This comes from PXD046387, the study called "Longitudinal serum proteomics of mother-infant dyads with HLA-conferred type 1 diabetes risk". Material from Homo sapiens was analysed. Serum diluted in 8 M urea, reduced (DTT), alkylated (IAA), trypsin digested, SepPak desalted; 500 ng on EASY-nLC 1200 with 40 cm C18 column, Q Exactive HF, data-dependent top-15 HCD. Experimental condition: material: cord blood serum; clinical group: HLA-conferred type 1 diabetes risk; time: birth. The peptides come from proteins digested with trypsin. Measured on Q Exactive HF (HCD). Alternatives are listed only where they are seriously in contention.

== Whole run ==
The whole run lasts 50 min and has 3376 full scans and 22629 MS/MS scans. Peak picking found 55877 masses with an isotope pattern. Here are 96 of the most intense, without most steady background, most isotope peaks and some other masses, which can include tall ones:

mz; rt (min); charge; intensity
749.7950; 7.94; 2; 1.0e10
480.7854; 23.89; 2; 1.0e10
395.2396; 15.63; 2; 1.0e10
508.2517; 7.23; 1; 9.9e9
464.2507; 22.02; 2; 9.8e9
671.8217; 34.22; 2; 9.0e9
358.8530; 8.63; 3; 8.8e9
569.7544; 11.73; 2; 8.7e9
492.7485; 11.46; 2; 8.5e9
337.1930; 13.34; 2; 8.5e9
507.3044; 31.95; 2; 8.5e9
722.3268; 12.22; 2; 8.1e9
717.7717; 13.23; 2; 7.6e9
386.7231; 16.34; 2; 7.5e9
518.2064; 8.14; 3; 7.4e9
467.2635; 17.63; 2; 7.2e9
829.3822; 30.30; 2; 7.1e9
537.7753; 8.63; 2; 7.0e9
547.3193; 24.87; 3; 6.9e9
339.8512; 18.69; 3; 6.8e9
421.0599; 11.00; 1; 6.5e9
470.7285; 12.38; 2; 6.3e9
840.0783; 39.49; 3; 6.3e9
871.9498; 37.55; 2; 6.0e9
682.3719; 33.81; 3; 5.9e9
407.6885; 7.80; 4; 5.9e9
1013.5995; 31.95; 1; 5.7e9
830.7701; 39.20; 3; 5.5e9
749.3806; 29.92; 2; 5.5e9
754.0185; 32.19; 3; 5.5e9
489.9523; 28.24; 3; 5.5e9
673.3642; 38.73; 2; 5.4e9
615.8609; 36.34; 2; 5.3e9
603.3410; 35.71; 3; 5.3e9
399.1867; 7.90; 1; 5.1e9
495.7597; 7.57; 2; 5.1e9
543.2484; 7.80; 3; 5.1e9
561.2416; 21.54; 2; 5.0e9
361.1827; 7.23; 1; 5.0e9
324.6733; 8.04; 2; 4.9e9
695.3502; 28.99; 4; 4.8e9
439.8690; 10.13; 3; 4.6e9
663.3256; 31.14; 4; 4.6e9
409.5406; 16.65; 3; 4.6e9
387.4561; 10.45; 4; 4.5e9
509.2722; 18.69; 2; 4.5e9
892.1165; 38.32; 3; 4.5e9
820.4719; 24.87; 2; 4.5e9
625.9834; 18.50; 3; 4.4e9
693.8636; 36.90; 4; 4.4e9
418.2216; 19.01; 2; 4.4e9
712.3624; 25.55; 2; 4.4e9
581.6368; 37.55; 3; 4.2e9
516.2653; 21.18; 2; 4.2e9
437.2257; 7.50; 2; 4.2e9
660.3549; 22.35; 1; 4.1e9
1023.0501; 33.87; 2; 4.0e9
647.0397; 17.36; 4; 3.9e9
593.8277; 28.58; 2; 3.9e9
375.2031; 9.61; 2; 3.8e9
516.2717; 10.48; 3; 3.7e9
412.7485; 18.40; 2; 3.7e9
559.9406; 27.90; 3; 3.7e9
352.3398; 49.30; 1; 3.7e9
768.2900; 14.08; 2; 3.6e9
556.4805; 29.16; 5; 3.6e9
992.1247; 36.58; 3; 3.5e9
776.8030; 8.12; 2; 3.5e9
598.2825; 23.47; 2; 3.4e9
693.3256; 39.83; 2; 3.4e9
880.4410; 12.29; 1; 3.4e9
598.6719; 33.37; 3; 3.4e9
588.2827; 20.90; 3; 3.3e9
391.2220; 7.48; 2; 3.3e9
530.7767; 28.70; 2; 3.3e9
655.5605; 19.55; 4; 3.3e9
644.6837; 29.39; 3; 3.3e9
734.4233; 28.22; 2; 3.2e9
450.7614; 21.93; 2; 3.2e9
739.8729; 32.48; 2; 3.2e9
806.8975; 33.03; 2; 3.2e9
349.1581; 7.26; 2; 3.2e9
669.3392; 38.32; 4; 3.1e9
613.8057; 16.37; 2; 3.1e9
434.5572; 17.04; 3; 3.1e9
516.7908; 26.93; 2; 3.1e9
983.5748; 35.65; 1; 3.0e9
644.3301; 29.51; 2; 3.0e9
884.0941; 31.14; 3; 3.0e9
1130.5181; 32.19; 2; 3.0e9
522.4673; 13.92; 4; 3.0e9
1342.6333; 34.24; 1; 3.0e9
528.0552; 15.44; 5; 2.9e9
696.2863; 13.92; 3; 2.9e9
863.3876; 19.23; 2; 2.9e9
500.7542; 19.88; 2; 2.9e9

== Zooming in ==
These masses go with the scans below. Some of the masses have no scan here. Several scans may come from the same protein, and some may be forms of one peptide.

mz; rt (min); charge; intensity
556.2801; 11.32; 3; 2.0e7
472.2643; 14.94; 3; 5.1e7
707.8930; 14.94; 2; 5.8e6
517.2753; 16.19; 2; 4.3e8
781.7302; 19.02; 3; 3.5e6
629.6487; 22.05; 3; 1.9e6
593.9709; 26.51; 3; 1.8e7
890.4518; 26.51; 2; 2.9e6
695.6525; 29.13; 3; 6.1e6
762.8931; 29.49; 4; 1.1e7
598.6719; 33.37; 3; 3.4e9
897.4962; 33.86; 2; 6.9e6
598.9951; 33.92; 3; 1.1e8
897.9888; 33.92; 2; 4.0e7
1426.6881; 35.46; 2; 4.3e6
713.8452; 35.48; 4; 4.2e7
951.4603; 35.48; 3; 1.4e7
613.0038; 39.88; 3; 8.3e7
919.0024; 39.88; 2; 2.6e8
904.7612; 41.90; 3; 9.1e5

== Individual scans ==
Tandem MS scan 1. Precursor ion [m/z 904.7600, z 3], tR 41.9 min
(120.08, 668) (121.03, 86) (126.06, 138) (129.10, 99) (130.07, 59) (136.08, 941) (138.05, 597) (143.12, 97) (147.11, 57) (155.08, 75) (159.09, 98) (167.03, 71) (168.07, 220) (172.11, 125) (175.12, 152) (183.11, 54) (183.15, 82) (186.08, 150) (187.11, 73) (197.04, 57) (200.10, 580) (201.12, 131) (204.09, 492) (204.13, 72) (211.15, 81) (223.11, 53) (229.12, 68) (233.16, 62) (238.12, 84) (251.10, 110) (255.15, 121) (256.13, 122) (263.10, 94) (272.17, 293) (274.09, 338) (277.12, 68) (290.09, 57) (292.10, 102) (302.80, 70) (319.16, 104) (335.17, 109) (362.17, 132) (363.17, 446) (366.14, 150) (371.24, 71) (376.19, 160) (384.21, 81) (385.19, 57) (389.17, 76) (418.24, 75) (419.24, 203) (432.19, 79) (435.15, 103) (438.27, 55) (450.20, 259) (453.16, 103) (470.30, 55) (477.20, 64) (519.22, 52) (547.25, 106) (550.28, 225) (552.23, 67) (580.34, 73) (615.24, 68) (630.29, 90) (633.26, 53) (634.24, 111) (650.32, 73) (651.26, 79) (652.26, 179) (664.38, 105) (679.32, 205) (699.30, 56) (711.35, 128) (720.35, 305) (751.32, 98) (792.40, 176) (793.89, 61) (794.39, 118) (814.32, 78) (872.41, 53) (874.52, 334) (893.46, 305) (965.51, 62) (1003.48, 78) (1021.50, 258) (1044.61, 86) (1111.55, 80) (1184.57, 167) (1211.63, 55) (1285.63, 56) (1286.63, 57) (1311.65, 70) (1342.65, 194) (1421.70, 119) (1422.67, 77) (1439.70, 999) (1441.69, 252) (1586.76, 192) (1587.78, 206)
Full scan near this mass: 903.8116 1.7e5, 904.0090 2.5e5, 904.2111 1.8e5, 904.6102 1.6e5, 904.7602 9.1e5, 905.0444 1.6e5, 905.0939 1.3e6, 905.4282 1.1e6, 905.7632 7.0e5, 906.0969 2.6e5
Best match: (+43.01)-GVYSSDVFDIFPGTYQTLEMFPR (high)
Matched peaks:
- 1439.70: y12
- 136.08: imm(Y)
- 120.08: imm(F)
- 200.10: b2
- 363.17: b3
- 720.35: y12++
- 893.46: y7
- 272.17: y2
- 450.20: b4
- 1021.50: y8
- 550.28: y4
- 679.32: y5
- 419.24: y3
- 1342.65: y11
- 1586.76: y13
- 652.26: b6
- 792.40: y6
- 1184.57: y9
- 376.19: int. FDI
- 175.12: y1
- 362.17: int. DVF
- 201.12: int. DI-CO
- 711.35: y12-H2O++
- 172.11: a2
- 256.13: int. PGT
- 255.15: y2-NH3
- 1421.70: y12-H2O
- 634.24: b6-H2O
- 251.10: int. YS
- 335.17: a3
- 547.25: int. PGTYQ
- 453.16: int. YSSD
- 751.32: b7
- 263.10: int. FD
- 238.12: int. PGT-H2O
- 432.19: b4-H2O
- 1422.67: y12-NH3
- 155.08: int. PG
- 229.12: int. DI
- 477.20: int. DVFD
- 793.89: y13++
- 1286.63: y10 iso1
- 1285.63: y10
- 223.11: int. YS-CO
- 519.22: b5-H2O

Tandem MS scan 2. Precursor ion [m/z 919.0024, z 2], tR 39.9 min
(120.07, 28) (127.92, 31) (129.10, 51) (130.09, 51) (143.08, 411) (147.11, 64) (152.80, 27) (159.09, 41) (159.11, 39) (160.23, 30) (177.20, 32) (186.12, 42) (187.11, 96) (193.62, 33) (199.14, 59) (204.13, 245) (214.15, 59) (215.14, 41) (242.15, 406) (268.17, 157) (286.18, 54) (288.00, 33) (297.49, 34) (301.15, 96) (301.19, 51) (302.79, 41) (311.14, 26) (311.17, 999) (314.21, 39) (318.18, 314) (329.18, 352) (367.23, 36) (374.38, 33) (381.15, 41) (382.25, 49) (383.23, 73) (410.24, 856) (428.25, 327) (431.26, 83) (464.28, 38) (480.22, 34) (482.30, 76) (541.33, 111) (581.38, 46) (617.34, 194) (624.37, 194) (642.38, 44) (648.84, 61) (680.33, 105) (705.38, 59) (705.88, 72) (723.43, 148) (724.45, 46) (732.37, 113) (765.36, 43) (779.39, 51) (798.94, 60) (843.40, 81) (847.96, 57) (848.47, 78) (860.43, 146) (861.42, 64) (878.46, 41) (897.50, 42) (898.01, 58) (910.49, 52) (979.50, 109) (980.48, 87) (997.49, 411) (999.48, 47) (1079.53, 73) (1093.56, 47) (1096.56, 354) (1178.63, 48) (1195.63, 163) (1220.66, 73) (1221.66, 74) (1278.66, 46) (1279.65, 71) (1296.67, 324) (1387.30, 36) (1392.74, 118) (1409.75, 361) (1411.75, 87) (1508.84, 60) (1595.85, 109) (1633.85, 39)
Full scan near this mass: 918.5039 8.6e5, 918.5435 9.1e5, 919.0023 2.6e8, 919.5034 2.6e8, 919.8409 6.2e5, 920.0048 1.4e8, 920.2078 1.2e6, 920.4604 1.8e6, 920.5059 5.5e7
Best match: (+43.01)-VVSVLTVVHQDWLNGK (high)
Matched peaks:
- 311.17: b3-H2O
- 410.24: b4-H2O
- 997.49: y8
- 143.08: b1
- 242.15: b2
- 1409.75: y12
- 1096.56: y9
- 329.18: b3
- 428.25: b4
- 1296.67: y11
- 318.18: y3
- 204.13: y2
- 617.34: y5
- 624.37: b6-H2O
- 1195.63: y10
- 268.17: int. VSV-H2O
- 723.43: b7-H2O
- 860.43: y7
- 1392.74: y12-NH3
- 732.37: y6
- 541.33: b5
- 1595.85: y14
- 301.15: y3-NH3
- 187.11: y2-NH3
- 431.26: y4
- 843.40: y7-NH3
- 848.47: y15++ iso1
- 1221.66: b11 iso1
- 1220.66: b11
- 1079.53: y9-NH3
- 705.88: y12++ iso1
- 1279.65: y11-NH3
- 147.11: y1
- 648.84: y11++
- 1508.84: y13
- 705.38: y12++
- 199.14: int. VV
- 214.15: a2
- 847.96: y15++
- 286.18: int. VSV
- 910.49: precursor-NH3++
- 129.10: y1-H2O
- 130.09: y1-NH3
- 301.19: a3
- 1278.66: y11-H2O
- 642.38: b6
- 186.12: y2-H2O
- 381.15: int. HQD
- 215.14: int. LT
- 159.09: imm(W)
- 314.21: int. VLT
- 480.22: int. VHQD

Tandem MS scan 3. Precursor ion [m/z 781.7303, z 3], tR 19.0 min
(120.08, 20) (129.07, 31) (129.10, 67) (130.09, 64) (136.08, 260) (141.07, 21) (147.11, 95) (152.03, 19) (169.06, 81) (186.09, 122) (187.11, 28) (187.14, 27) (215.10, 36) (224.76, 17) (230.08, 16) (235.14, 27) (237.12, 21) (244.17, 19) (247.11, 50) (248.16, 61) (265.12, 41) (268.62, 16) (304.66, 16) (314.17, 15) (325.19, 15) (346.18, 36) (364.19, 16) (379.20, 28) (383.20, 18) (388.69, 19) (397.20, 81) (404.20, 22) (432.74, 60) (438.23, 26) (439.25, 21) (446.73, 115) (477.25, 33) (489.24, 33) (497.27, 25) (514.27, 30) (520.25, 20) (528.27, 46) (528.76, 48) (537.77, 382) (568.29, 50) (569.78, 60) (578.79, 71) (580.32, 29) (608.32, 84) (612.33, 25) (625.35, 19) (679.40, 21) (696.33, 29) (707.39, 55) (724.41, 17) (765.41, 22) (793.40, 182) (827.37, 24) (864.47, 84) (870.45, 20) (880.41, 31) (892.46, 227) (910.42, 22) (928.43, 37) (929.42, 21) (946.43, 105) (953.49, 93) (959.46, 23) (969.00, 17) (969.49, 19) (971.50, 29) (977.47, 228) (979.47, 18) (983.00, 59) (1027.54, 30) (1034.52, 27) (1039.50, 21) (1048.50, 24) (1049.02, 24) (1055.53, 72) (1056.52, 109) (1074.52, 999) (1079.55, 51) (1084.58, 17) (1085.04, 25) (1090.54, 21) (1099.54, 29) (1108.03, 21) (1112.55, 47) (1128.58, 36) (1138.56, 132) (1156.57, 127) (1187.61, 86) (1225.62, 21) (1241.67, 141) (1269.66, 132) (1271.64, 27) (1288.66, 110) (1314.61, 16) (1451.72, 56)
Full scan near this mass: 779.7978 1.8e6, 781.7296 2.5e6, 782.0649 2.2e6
Best match: GQPREPQVYTLPPSREEMTK (very high)
Matched peaks:
- 1074.52: y9
- 537.77: y9++
- 136.08: imm(Y)
- 977.47: y8
- 892.46: b8
- 793.40: b7
- 1241.67: a11
- 1138.56: b10-H2O
- 1269.66: b11
- 1156.57: b10
- 186.09: b2
- 446.73: b8++
- 1288.66: y11
- 1056.52: y9-H2O
- 147.11: y1
- 1187.61: y10
- 864.47: a8
- 608.32: int. PREPQ
- 397.20: b7++
- 169.06: b2-NH3
- 1055.53: b9
- 578.79: b10++
- 129.10: y1-H2O
- 130.09: y1-NH3
- 248.16: y2
- 569.78: b10-H2O++
- 983.00: b17++
- 1451.72: y12
- 707.39: int. PREPQV
- 1079.55: y18++
- 247.11: int. YT-H2O
- 568.29: b5
- 528.76: y9-H2O++
- 528.27: b9++
- 265.12: int. YT
- 1128.58: a10
- 346.18: int. VYT-H2O
- 489.24: y8++
- 880.41: y7
- 1027.54: a9
- 696.33: int. PPSREE
- 379.20: y3
- 1271.64: y11-NH3
- 438.23: b8-NH3++
- 1048.50: b18++
- 959.46: y8-H2O
- 765.41: a7
- 237.12: int. YT-CO
- 439.25: b4
- 1039.50: b18-H2O++
- 388.69: b7-NH3++
- 383.20: int. PRE
- 364.19: int. VYT
- 325.19: int. PQV

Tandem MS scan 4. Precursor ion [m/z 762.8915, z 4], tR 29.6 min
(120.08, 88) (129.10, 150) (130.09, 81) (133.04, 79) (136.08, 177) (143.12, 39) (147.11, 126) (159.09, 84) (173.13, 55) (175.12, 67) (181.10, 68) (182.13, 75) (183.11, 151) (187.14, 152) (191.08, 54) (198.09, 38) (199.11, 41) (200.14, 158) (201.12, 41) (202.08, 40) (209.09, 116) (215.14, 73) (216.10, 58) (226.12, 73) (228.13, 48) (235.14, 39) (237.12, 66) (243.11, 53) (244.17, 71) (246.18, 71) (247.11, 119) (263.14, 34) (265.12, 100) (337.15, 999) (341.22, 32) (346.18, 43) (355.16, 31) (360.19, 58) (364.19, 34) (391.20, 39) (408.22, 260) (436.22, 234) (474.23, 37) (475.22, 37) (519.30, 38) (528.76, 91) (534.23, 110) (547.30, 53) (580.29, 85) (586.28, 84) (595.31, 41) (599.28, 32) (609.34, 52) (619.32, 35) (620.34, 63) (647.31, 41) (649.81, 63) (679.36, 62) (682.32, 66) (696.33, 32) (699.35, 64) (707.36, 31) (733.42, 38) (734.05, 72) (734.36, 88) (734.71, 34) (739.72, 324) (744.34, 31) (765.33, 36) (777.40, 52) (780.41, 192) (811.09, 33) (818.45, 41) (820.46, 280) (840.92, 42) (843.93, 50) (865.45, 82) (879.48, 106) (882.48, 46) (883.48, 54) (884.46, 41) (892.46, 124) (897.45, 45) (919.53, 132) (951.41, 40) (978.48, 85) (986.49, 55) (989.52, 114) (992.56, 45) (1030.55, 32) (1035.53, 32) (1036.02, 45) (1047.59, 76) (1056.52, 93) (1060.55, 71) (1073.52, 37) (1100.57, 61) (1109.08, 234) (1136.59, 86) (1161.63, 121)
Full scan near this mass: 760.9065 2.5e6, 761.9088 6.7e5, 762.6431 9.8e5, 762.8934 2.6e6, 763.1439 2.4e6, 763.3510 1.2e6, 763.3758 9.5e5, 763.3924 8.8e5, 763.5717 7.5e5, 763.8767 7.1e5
Best match: EPQVYTLPPSREEMTKNQVSLTC(+57.02)LVK picked at isotope +1 (high)
Matched peaks:
- 337.15: b3-H2O
- 739.72: y19+++
- 820.46: y7
- 1109.08: y19++
- 436.22: b4-H2O
- 136.08: imm(Y)
- 200.14: int. QV-CO
- 187.14: int. TL-CO
- 183.11: int. SL-H2O
- 129.10: y1-H2O
- 919.53: y8
- 147.11: y1
- 1161.63: y10
- 247.11: int. YT-H2O
- 209.09: b2-H2O
- 265.12: int. YT
- 1056.52: b18-NH3++
- 865.45: y22+++
- 130.09: y1-NH3
- 133.04: imm(C(cam))
- 1047.59: y9
- 226.12: int. PQ
- 215.14: int. TL
- 1060.55: y18++
- 246.18: y2
- 237.12: int. YT-CO
- 699.35: b12++
- 620.34: y5
- 1100.57: y19-NH3++
- 173.13: int. SL-CO
- 243.11: int. NQ
- 777.40: y20+++
- 228.13: int. QV
- 346.18: int. VYT-H2O
- 199.11: a2
- 201.12: int. SL
- 235.14: int. VY-CO
- 391.20: int. QVY
- 519.30: y4
- 733.42: y6
- 364.19: int. VYT
- 263.14: int. VY
- 811.09: y21+++
- 599.28: b5-H2O
- 1030.55: y9-NH3
- 696.33: int. PPSREE
- 707.36: y18+++
- 355.16: b3

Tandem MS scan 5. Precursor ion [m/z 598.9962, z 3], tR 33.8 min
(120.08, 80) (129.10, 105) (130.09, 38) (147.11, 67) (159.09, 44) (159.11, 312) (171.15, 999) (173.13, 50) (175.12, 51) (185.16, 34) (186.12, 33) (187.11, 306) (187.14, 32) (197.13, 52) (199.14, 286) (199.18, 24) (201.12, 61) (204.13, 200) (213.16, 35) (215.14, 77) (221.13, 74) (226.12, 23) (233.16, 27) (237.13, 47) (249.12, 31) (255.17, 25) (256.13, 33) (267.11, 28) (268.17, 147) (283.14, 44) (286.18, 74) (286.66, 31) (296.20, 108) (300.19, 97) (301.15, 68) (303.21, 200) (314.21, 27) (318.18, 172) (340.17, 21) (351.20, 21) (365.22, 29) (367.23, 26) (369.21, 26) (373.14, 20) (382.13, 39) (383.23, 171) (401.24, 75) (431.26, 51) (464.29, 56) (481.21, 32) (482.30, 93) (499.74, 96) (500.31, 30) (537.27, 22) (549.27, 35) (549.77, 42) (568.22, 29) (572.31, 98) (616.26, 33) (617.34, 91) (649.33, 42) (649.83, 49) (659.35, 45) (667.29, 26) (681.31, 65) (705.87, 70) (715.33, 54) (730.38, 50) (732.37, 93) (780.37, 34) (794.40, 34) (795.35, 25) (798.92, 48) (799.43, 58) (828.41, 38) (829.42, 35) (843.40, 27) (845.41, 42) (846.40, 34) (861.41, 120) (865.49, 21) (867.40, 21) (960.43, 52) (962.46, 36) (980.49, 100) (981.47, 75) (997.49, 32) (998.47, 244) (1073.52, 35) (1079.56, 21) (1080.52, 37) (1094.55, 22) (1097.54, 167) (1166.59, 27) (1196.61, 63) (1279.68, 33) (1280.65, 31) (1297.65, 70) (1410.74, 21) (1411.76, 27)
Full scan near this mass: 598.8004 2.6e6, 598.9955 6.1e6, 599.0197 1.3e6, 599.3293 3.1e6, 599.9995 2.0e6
Relative to scan 2, this peptide measures about 42.02 Da lighter. The peaks in common include scan 2's y1, y2, y3, y4, y5 and y6.
Best match: VVSVLTVVHQ(+0.98)DWLNGK (very high)
Matched peaks:
- 171.15: a2
- 187.11: y2-NH3
- 199.14: b2
- 998.47: y8
- 204.13: y2
- 318.18: y3
- 1097.54: y9
- 268.17: b3-H2O
- 861.41: y7
- 296.20: int. VLT-H2O
- 129.10: y1-H2O
- 300.19: int. SVL
- 499.74: y8++
- 732.37: y6
- 617.34: y5
- 215.14: int. LT
- 401.24: int. SVLT
- 286.18: b3
- 705.87: y12++
- 1297.65: y11
- 301.15: y3-NH3
- 147.11: y1
- 1196.61: y10
- 201.12: int. TV
- 799.43: y14++ iso1
- 197.13: int. LT-H2O
- 431.26: y4
- 173.13: int. TV-CO
- 649.83: y11++ iso1
- 798.92: y14++
- 237.13: int. VH
- 159.09: imm(W)
- 549.77: y9++ iso1
- 649.33: y11++
- 382.13: int. HQ(+0.98)D
- 130.09: y1-NH3
- 1080.52: y9-NH3
- 549.27: y9++
- 213.16: int. VL
- 185.16: int. VL-CO
- 186.12: y2-H2O
- 187.14: int. LT-CO
- 267.11: int. HQ(+0.98)
- 843.40: y7-H2O
- 314.21: int. VLT
- 367.23: b4-H2O
- 1410.74: y12

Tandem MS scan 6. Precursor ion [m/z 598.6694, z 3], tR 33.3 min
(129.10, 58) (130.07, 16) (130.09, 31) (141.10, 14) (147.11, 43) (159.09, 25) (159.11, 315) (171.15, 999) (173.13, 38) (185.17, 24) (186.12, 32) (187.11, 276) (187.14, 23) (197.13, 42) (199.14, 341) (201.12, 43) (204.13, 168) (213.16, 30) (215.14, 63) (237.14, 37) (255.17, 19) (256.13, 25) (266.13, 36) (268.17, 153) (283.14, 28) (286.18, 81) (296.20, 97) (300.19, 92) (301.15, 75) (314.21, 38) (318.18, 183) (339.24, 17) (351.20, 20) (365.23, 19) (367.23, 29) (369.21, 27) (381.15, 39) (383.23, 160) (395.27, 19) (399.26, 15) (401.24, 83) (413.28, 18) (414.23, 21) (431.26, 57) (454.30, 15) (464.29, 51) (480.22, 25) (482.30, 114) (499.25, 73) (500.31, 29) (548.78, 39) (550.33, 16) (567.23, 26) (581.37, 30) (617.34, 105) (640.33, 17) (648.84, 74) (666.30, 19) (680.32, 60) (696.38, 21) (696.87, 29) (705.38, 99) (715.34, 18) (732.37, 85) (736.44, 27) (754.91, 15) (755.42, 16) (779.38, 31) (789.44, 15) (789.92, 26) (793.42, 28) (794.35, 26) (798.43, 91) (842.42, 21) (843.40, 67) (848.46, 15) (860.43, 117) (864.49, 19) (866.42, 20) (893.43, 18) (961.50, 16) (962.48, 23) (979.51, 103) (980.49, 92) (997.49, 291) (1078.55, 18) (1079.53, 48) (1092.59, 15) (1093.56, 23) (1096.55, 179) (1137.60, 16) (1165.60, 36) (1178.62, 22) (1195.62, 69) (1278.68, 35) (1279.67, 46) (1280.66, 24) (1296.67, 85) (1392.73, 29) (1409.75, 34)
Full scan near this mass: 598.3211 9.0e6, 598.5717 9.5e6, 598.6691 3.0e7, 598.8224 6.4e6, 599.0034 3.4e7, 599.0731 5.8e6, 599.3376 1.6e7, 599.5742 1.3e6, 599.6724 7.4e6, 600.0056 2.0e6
Against scan 5, the neutral mass is about 0.98 Da lighter. The peaks in common include that scan's b2, b3, y1, y2, y3, y4, y5 and y6. Moved by the same mass, divided by the ion's charge: that scan's y7 to 860.43, y8 to 997.49, y8++ to 499.25, y9 to 1096.55, y9++ to 548.78.
Best match: VVSVLTVVHQDWLNGK (very high)
Matched peaks:
- 171.15: a2
- 199.14: b2
- 997.49: y8
- 187.11: y2-NH3
- 318.18: y3
- 1096.55: y9
- 204.13: y2
- 268.17: b3-H2O
- 860.43: y7
- 617.34: y5
- 705.38: y12++
- 296.20: int. VLT-H2O
- 300.19: int. SVL
- 798.43: y14++
- 732.37: y6
- 1296.67: y11
- 401.24: int. SVLT
- 286.18: b3
- 301.15: y3-NH3
- 648.84: y11++
- 499.25: y8++
- 1195.62: y10
- 843.40: y7-NH3
- 215.14: int. LT
- 129.10: y1-H2O
- 431.26: y4
- 1079.53: y9-NH3
- 147.11: y1
- 201.12: int. TV
- 197.13: int. LT-H2O
- 381.15: int. HQD
- 548.78: y9++
- 173.13: int. TV-CO
- 314.21: int. VLT
- 237.14: int. VH
- 266.13: int. HQ
- 1409.75: y12
- 186.12: y2-H2O
- 130.09: y1-NH3
- 213.16: int. VL
- 581.37: b6-H2O
- 696.87: y12-NH3++
- 367.23: b4-H2O
- 1392.73: y12-NH3
- 789.92: y14-NH3++
- 567.23: int. HQDW
- 159.09: imm(W)
- 480.22: int. VHQD
- 185.17: int. VL-CO
- 187.14: int. LT-CO
- 842.42: y7-H2O
- 696.38: y12-H2O++
- 414.23: y4-NH3
- 715.34: y6-NH3
- 1078.55: y9-H2O
- 640.33: y11-NH3++
- 755.42: y13++ iso1
- 754.91: y13++
- 399.26: int. VSVL

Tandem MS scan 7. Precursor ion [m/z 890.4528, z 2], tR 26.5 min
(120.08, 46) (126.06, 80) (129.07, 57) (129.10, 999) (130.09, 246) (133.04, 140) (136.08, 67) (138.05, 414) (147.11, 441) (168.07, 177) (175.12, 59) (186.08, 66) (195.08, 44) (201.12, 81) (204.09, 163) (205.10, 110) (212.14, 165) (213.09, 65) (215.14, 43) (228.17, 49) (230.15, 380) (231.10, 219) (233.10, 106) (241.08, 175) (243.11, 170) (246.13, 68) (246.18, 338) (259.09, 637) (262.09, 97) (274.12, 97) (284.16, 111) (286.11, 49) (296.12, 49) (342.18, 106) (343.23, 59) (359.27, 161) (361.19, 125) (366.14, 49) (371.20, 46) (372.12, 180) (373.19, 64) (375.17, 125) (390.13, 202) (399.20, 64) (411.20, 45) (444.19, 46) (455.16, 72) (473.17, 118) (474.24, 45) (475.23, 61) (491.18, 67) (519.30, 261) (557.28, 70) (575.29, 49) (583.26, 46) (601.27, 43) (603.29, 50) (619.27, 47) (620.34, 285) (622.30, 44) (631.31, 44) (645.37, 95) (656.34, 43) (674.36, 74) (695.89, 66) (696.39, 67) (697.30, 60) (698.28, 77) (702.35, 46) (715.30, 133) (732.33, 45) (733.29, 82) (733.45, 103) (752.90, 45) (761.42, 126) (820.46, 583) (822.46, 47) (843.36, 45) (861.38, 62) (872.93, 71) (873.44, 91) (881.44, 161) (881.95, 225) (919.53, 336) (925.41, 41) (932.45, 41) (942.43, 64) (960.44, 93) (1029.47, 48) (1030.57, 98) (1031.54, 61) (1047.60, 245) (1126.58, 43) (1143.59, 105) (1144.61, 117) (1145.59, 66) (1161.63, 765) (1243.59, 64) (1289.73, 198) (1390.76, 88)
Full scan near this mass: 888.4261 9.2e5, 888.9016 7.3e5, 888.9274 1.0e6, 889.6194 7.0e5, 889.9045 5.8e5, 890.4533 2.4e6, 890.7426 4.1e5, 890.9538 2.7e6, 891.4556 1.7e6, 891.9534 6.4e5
Best match: EEMTKNQVSLTC(+57.02)LVK (very high)
Matched peaks:
- 129.10: y1-H2O
- 1161.63: y10
- 259.09: b2
- 820.46: y7
- 147.11: y1
- 230.15: int. TK
- 246.18: y2
- 919.53: y8
- 620.34: y5
- 519.30: y4
- 130.09: y1-NH3
- 881.95: precursor-NH3++
- 231.10: a2
- 390.13: b3
- 1289.73: y11
- 372.12: b3-H2O
- 241.08: b2-H2O
- 243.11: int. NQ
- 212.14: int. TK-H2O
- 359.27: y3
- 881.44: precursor-H2O++
- 133.04: imm(C(cam))
- 715.30: b6-H2O
- 761.42: y13++
- 361.19: int. MTK
- 375.17: int. LTC(+57.02)
- 473.17: b4-H2O
- 1144.61: y10-NH3
- 205.10: int. MT-CO
- 342.18: int. NQV
- 233.10: int. MT
- 1030.57: y9-NH3
- 274.12: int. C(+57.02)L
- 262.09: int. TC(+57.02)
- 645.37: y11++
- 960.44: b8
- 1390.76: y12
- 201.12: int. SL
- 246.13: int. C(+57.02)L-CO
- 696.39: y12++ iso1
- 491.18: b4
- 695.89: y12++
- 1243.59: b11-H2O
- 942.43: b8-H2O
- 373.19: int. C(+57.02)LV
- 861.38: b7
- 475.23: int. MTKN
- 228.17: y2-H2O
- 1029.47: b9-H2O
- 619.27: b5
- 752.90: y13-NH3++
- 474.24: int. TC(+57.02)LV
- 843.36: b7-H2O
- 631.31: b11++
- 622.30: b11-H2O++
- 601.27: b5-H2O
- 215.14: int. LT
- 932.45: a8

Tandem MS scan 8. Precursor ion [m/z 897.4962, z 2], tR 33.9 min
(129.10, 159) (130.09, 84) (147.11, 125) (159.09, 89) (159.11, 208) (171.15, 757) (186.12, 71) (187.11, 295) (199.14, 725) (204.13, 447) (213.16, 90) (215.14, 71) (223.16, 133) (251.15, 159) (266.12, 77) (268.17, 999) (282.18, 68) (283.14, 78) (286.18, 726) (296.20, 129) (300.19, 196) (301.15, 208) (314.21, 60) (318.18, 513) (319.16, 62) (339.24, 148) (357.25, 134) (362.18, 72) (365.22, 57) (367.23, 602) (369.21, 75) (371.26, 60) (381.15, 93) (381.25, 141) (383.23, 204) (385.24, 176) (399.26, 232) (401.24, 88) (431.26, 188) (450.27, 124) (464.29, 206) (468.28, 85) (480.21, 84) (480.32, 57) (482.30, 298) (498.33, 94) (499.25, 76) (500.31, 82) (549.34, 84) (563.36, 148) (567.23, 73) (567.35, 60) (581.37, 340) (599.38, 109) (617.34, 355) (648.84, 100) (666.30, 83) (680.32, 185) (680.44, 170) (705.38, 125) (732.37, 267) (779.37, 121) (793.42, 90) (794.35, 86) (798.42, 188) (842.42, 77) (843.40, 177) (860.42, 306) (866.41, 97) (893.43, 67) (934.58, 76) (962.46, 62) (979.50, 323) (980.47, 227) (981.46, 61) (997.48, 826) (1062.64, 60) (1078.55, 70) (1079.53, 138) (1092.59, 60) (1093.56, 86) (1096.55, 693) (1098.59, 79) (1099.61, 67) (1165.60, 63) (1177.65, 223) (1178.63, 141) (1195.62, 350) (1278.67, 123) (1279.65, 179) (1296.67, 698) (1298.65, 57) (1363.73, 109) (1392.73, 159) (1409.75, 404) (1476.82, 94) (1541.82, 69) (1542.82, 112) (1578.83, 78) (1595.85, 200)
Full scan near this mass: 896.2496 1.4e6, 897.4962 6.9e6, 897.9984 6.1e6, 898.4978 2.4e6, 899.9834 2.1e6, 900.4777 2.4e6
Same neutral mass as scan 6, at another charge. The peaks in common include scan 6's y8++, y9, y10, y11, y11++, y12, y12++ and y14++.
Best match: VVSVLTVVHQDWLNGK (very high)
Matched peaks:
- 268.17: b3-H2O
- 997.48: y8
- 171.15: a2
- 286.18: b3
- 199.14: b2
- 1296.67: y11
- 1096.55: y9
- 367.23: b4-H2O
- 318.18: y3
- 204.13: y2
- 1409.75: y12
- 617.34: y5
- 1195.62: y10
- 581.37: b6-H2O
- 860.42: y7
- 187.11: y2-NH3
- 732.37: y6
- 399.26: int. VSVL
- 1177.65: b11
- 301.15: y3-NH3
- 1595.85: y14
- 300.19: int. SVL
- 431.26: y4
- 798.42: y14++
- 1279.65: y11-NH3
- 843.40: y7-NH3
- 385.24: b4
- 680.44: b7-H2O
- 129.10: y1-H2O
- 1392.73: y12-NH3
- 1079.53: y9-NH3
- 357.25: a4
- 296.20: int. VLT-H2O
- 705.38: y12++
- 147.11: y1
- 599.38: b6
- 1363.73: b12
- 648.84: y11++
- 1476.82: b13
- 498.33: b5
- 381.15: int. HQD
- 213.16: int. VL
- 159.09: imm(W)
- 401.24: int. SVLT
- 130.09: y1-NH3
- 1578.83: y14-NH3
- 842.42: y7-H2O
- 266.12: int. HQ
- 499.25: y8++
- 567.23: int. HQDW
- 215.14: int. LT
- 186.12: y2-H2O
- 1078.55: y9-H2O
- 282.18: int. SVL-H2O
- 314.21: int. VLT
- 480.32: b5-H2O

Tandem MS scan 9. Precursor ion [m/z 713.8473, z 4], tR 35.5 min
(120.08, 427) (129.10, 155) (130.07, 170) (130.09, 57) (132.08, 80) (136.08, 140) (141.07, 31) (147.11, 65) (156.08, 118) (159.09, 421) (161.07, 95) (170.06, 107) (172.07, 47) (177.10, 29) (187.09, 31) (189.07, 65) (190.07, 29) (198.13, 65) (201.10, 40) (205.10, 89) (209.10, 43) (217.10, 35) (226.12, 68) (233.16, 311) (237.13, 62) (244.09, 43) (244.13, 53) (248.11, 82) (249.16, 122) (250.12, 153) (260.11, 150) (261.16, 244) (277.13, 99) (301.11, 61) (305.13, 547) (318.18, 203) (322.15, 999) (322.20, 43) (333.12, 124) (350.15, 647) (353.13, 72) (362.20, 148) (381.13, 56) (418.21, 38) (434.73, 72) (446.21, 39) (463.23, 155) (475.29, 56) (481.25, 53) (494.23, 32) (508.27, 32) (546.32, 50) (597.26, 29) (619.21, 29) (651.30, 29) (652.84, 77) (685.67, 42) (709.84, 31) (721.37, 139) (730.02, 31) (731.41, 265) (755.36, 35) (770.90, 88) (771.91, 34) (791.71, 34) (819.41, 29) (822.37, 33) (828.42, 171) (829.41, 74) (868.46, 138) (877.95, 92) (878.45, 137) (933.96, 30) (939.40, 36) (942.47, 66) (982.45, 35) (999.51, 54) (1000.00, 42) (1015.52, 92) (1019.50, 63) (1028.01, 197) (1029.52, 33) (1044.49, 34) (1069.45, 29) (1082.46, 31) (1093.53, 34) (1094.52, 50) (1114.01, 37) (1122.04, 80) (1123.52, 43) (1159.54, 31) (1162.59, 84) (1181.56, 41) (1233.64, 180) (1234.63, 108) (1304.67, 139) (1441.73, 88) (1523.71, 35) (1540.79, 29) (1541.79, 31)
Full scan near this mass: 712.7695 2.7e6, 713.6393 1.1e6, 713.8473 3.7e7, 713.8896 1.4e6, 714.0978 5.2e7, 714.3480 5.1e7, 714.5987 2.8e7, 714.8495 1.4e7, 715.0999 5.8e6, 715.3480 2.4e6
Best match: WYLFGMGNEVDVHAAFFHGQALTNK (very high)
Matched peaks:
- 322.15: a2
- 350.15: b2
- 120.08: imm(F)
- 159.09: imm(W)
- 731.41: y7
- 261.16: y2
- 318.18: int. LFG
- 1028.01: y19++
- 1233.64: y11
- 828.42: y15++
- 129.10: y1-H2O
- 463.23: b3
- 362.20: y3
- 136.08: imm(Y)
- 721.37: y13++
- 1304.67: y12
- 868.46: y8
- 878.45: y16++ iso1
- 161.07: int. GM-CO
- 1015.52: y9
- 877.95: y16++
- 205.10: int. FG
- 1441.73: y13
- 770.90: y14++
- 1162.59: y10
- 1122.04: y21++
- 652.84: y12++
- 434.73: y8++
- 942.47: y17++
- 147.11: y1
- 189.07: int. GM
- 1019.50: y19-NH3++
- 237.13: int. VH
- 301.11: int. GNE
- 130.09: y1-NH3
- 475.29: y4
- 999.51: y18++
- 244.13: y2-NH3
- 481.25: y13+++
- 546.32: y5
- 172.07: int. GN
- 209.10: int. HA
- 244.09: int. NE
- 685.67: y19+++
- 1093.53: y20++
- 508.27: y9++
- 1541.79: y14 iso1
- 933.96: y17-NH3++
- 1540.79: y14
- 177.10: int. FG-CO
- 819.41: y15-H2O++

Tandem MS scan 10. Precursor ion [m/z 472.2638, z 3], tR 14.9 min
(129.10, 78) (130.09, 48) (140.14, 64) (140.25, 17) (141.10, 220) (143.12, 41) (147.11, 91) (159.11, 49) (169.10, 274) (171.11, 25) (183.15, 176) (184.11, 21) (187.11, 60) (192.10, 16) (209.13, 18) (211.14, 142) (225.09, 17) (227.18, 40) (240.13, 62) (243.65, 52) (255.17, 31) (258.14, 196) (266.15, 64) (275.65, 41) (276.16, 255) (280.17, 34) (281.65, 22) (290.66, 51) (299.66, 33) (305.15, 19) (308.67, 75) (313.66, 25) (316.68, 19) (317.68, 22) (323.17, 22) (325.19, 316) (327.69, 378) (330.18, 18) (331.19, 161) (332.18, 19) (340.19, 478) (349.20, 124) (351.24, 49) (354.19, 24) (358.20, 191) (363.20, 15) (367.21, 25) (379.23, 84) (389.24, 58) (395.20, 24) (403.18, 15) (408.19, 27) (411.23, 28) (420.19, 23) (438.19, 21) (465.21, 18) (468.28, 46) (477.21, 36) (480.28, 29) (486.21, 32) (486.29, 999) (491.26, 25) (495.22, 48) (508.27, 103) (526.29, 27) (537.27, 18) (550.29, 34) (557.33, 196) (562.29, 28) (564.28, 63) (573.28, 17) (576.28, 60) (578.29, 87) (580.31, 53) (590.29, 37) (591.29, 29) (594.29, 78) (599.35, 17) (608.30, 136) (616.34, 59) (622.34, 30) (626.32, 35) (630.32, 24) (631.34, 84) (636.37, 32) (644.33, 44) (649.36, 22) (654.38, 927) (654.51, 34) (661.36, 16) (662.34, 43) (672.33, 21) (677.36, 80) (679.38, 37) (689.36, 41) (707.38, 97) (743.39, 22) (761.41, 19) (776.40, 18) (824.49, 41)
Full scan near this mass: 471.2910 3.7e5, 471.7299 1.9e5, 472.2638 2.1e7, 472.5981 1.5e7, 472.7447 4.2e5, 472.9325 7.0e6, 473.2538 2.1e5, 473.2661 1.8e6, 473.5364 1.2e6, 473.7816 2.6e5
Best match: VSNK(+162.05)GLPAPIEK (high)
Matched peaks:
- 486.29: y4
- 654.38: y6
- 340.19: int. PIE
- 327.69: y6++
- 169.10: b2-H2O
- 276.16: y2
- 258.14: y2-H2O
- 557.33: y5
- 183.15: int. LP-CO
- 211.14: int. LP
- 508.27: int. PAPIE
- 147.11: y1
- 379.23: int. LPAP
- 129.10: y1-H2O
- 266.15: int. PAP
- 187.11: b2
- 389.24: y3
- 243.65: y4++
- 159.11: a2
- 130.09: y1-NH3
- 468.28: y4-H2O
- 824.49: y8
- 143.12: int. GL-CO
- 626.32: b11-NH3++
- 636.37: y6-H2O
- 591.29: b4
- 411.23: int. APIE
- 171.11: int. GL
- 630.32: b5-H2O
- 743.39: b6-H2O
- 649.36: y11-H2O++
- 761.41: b6
- 573.28: b4-H2O

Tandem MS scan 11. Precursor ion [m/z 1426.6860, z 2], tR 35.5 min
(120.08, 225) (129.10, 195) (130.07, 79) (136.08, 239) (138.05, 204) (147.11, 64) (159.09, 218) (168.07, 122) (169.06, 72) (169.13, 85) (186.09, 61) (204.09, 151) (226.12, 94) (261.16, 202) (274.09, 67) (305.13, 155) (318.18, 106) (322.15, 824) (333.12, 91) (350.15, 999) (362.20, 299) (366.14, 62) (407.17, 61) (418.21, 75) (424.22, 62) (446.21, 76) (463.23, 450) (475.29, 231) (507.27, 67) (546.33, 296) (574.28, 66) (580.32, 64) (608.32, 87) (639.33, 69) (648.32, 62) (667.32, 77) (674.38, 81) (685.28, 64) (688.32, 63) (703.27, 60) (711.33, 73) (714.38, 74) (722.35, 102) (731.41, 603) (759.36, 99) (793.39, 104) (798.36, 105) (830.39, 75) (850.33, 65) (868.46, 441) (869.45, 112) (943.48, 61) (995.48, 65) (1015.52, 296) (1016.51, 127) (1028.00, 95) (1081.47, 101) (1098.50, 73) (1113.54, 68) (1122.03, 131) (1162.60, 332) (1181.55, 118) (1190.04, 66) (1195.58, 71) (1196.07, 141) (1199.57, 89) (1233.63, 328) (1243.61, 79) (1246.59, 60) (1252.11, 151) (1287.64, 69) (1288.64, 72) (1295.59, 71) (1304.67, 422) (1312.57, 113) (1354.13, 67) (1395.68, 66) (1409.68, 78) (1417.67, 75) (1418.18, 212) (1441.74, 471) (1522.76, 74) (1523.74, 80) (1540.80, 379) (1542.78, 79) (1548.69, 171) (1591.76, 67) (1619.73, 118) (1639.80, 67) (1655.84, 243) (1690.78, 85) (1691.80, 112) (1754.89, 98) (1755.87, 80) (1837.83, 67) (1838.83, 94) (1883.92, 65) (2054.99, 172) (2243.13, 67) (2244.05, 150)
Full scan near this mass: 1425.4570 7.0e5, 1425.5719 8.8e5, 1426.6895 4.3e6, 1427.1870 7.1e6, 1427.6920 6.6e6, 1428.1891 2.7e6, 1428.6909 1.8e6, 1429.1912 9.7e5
The same neutral mass as scan 9, at another charge and at about the same time. The peaks in common include that scan's y9, y10, y11, y12, y13, y14, y19++ and y21++.
Best match: WYLFGMGNEVDVHAAFFHGQALTNK (very high)
Matched peaks:
- 350.15: b2
- 322.15: a2
- 731.41: y7
- 1441.74: y13
- 463.23: b3
- 868.46: y8
- 1304.67: y12
- 1540.80: y14
- 1162.60: y10
- 1233.63: y11
- 362.20: y3
- 1015.52: y9
- 546.33: y5
- 1655.84: y15
- 136.08: imm(Y)
- 475.29: y4
- 120.08: imm(F)
- 159.09: imm(W)
- 1418.18: precursor-NH3++
- 261.16: y2
- 129.10: y1-H2O
- 2054.99: y19
- 1548.69: b13
- 1252.11: y23++
- 1122.03: y21++
- 1619.73: b14
- 1312.57: b11
- 869.45: y16-NH3++
- 318.18: int. LFG
- 798.36: b6
- 1081.47: b19-NH3++
- 1754.89: y16
- 1028.00: y19++
- 1838.83: b16 iso1
- 1690.78: b15
- 674.38: y6
- 1243.61: y23-NH3++
- 667.32: b5
- 1417.67: precursor-H2O++
- 714.38: y7-NH3
- 1522.76: y14-H2O
- 1288.64: y12-NH3 iso1
- 1195.58: y22++
- 639.33: a5
- 1287.64: y12-NH3
- 1113.54: y21-NH3++
- 1837.83: b16
- 1883.92: y17
- 147.11: y1
- 424.22: int. YLF
- 186.09: int. GQ

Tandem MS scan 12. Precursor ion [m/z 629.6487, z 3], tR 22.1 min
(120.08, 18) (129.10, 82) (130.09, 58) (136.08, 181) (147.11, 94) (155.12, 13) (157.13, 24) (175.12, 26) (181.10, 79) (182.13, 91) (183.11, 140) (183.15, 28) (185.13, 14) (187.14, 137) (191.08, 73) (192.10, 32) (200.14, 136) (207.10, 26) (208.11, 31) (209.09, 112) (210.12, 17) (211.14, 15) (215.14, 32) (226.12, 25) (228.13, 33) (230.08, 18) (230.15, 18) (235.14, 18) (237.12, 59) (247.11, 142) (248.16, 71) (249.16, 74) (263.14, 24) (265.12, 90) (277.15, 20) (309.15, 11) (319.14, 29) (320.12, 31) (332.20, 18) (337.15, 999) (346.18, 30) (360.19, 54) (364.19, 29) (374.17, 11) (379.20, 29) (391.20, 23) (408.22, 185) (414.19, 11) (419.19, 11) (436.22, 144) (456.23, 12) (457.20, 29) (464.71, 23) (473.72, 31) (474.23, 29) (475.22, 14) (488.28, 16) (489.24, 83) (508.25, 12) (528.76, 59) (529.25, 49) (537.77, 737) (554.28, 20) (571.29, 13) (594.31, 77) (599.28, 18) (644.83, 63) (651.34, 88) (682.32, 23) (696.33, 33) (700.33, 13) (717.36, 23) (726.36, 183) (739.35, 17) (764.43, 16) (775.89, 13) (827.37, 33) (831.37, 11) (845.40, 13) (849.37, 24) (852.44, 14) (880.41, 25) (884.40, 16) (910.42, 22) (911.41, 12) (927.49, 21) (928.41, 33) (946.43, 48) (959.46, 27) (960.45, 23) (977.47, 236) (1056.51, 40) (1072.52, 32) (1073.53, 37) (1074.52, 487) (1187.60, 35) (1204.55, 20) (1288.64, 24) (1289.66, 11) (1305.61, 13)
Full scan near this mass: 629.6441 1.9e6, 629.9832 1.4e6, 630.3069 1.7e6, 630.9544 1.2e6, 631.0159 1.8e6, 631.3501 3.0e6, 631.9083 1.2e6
Relative to scan 3, the neutral mass is about 456.24 Da lighter. Shared peaks include scan 3's y2, y3, y7, y8, y8++, y9, y9++ and y10. Moved by the same mass: scan 3's b7 to 337.15 (b3 here), b8 to 436.22 (b4 here), b9 to 599.28 (b5 here), b10 to 700.33 (b6 here).
Best match: E(-18.01)PQVYTLPPSREEMTK (high)
Matched peaks:
- 337.15: b3
- 537.77: y9++
- 1074.52: y9
- 977.47: y8
- 408.22: a4
- 726.36: y12++
- 136.08: imm(Y)
- 436.22: b4
- 247.11: int. YT-H2O
- 187.14: int. TL-CO
- 200.14: int. QV-CO
- 209.09: b2
- 147.11: y1
- 265.12: int. YT
- 489.24: y8++
- 129.10: y1-H2O
- 181.10: a2
- 594.31: y10++
- 191.08: b2-H2O
- 248.16: y2
- 644.83: y11++
- 237.12: int. YT-CO
- 528.76: y9-H2O++
- 130.09: y1-NH3
- 529.25: y9-NH3++
- 1056.51: y9-H2O
- 1187.60: y10
- 696.33: int. PPSREE
- 228.13: int. QV
- 215.14: int. TL
- 320.12: b3-NH3
- 346.18: int. VYT-H2O
- 364.19: int. VYT
- 379.20: y3
- 183.15: int. LP-CO
- 959.46: y8-H2O
- 226.12: int. PQ
- 880.41: y7
- 263.14: int. VY
- 717.36: y12-H2O++
- 391.20: int. QVY
- 682.32: b6-H2O
- 960.45: y8-NH3
- 235.14: int. VY-CO
- 599.28: b5
- 230.15: y2-H2O
- 211.14: int. LP
- 700.33: b6
- 571.29: a5
- 775.89: y13++
- 508.25: y4
- 309.15: a3
- 419.19: b4-NH3

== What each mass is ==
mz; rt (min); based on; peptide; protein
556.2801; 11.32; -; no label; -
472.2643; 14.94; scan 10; VSNK(+162.05)GLPAPIEK; IGHG2
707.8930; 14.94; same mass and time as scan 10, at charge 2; VSNK(+162.05)GLPAPIEK; IGHG2
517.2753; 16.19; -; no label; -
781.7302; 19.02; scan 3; GQPREPQVYTLPPSREEMTK; IGHG2 (or a close relative)
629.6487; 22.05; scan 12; E(-18.01)PQVYTLPPSREEMTK; IGHG2 (or a close relative)
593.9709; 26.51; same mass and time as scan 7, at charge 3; EEMTKNQVSLTC(+57.02)LVK; IGHG2 (or a close relative)
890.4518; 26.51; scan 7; EEMTKNQVSLTC(+57.02)LVK; IGHG2 (or a close relative)
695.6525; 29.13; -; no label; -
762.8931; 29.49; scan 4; EPQVYTLPPSREEMTKNQVSLTC(+57.02)LVK picked at isotope +1; IGHG2 (or a close relative)
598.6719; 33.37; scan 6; VVSVLTVVHQDWLNGK; IGHG2
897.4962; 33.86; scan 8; VVSVLTVVHQDWLNGK; IGHG2
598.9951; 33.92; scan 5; VVSVLTVVHQ(+0.98)DWLNGK; IGHG2
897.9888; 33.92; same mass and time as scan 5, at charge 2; VVSVLTVVHQ(+0.98)DWLNGK; IGHG2
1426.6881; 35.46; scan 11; WYLFGMGNEVDVHAAFFHGQALTNK; CP
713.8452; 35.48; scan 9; WYLFGMGNEVDVHAAFFHGQALTNK; CP
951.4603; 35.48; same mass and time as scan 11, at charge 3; WYLFGMGNEVDVHAAFFHGQALTNK; CP
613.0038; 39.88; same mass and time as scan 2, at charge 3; (+43.01)-VVSVLTVVHQDWLNGK; IGHG2
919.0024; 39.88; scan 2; (+43.01)-VVSVLTVVHQDWLNGK; IGHG2
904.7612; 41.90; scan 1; (+43.01)-GVYSSDVFDIFPGTYQTLEMFPR; CP

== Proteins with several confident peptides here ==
- Scans 1, 9 and 11: 2 peptides of Ceruloplasmin (CP, P00450). These scans cover residues 283-307 and 1009-1031 of its 1065 residues.
- Scans 2, 3, 4, 5, 6, 7, 8, 10 and 12: 6 peptides of Immunoglobulin heavy constant gamma 2 (IGHG2, P01859). These scans cover residues 181-196, 202-213 and 220-249 of its 395 residues. 4 of the peptides could also come from a close relative.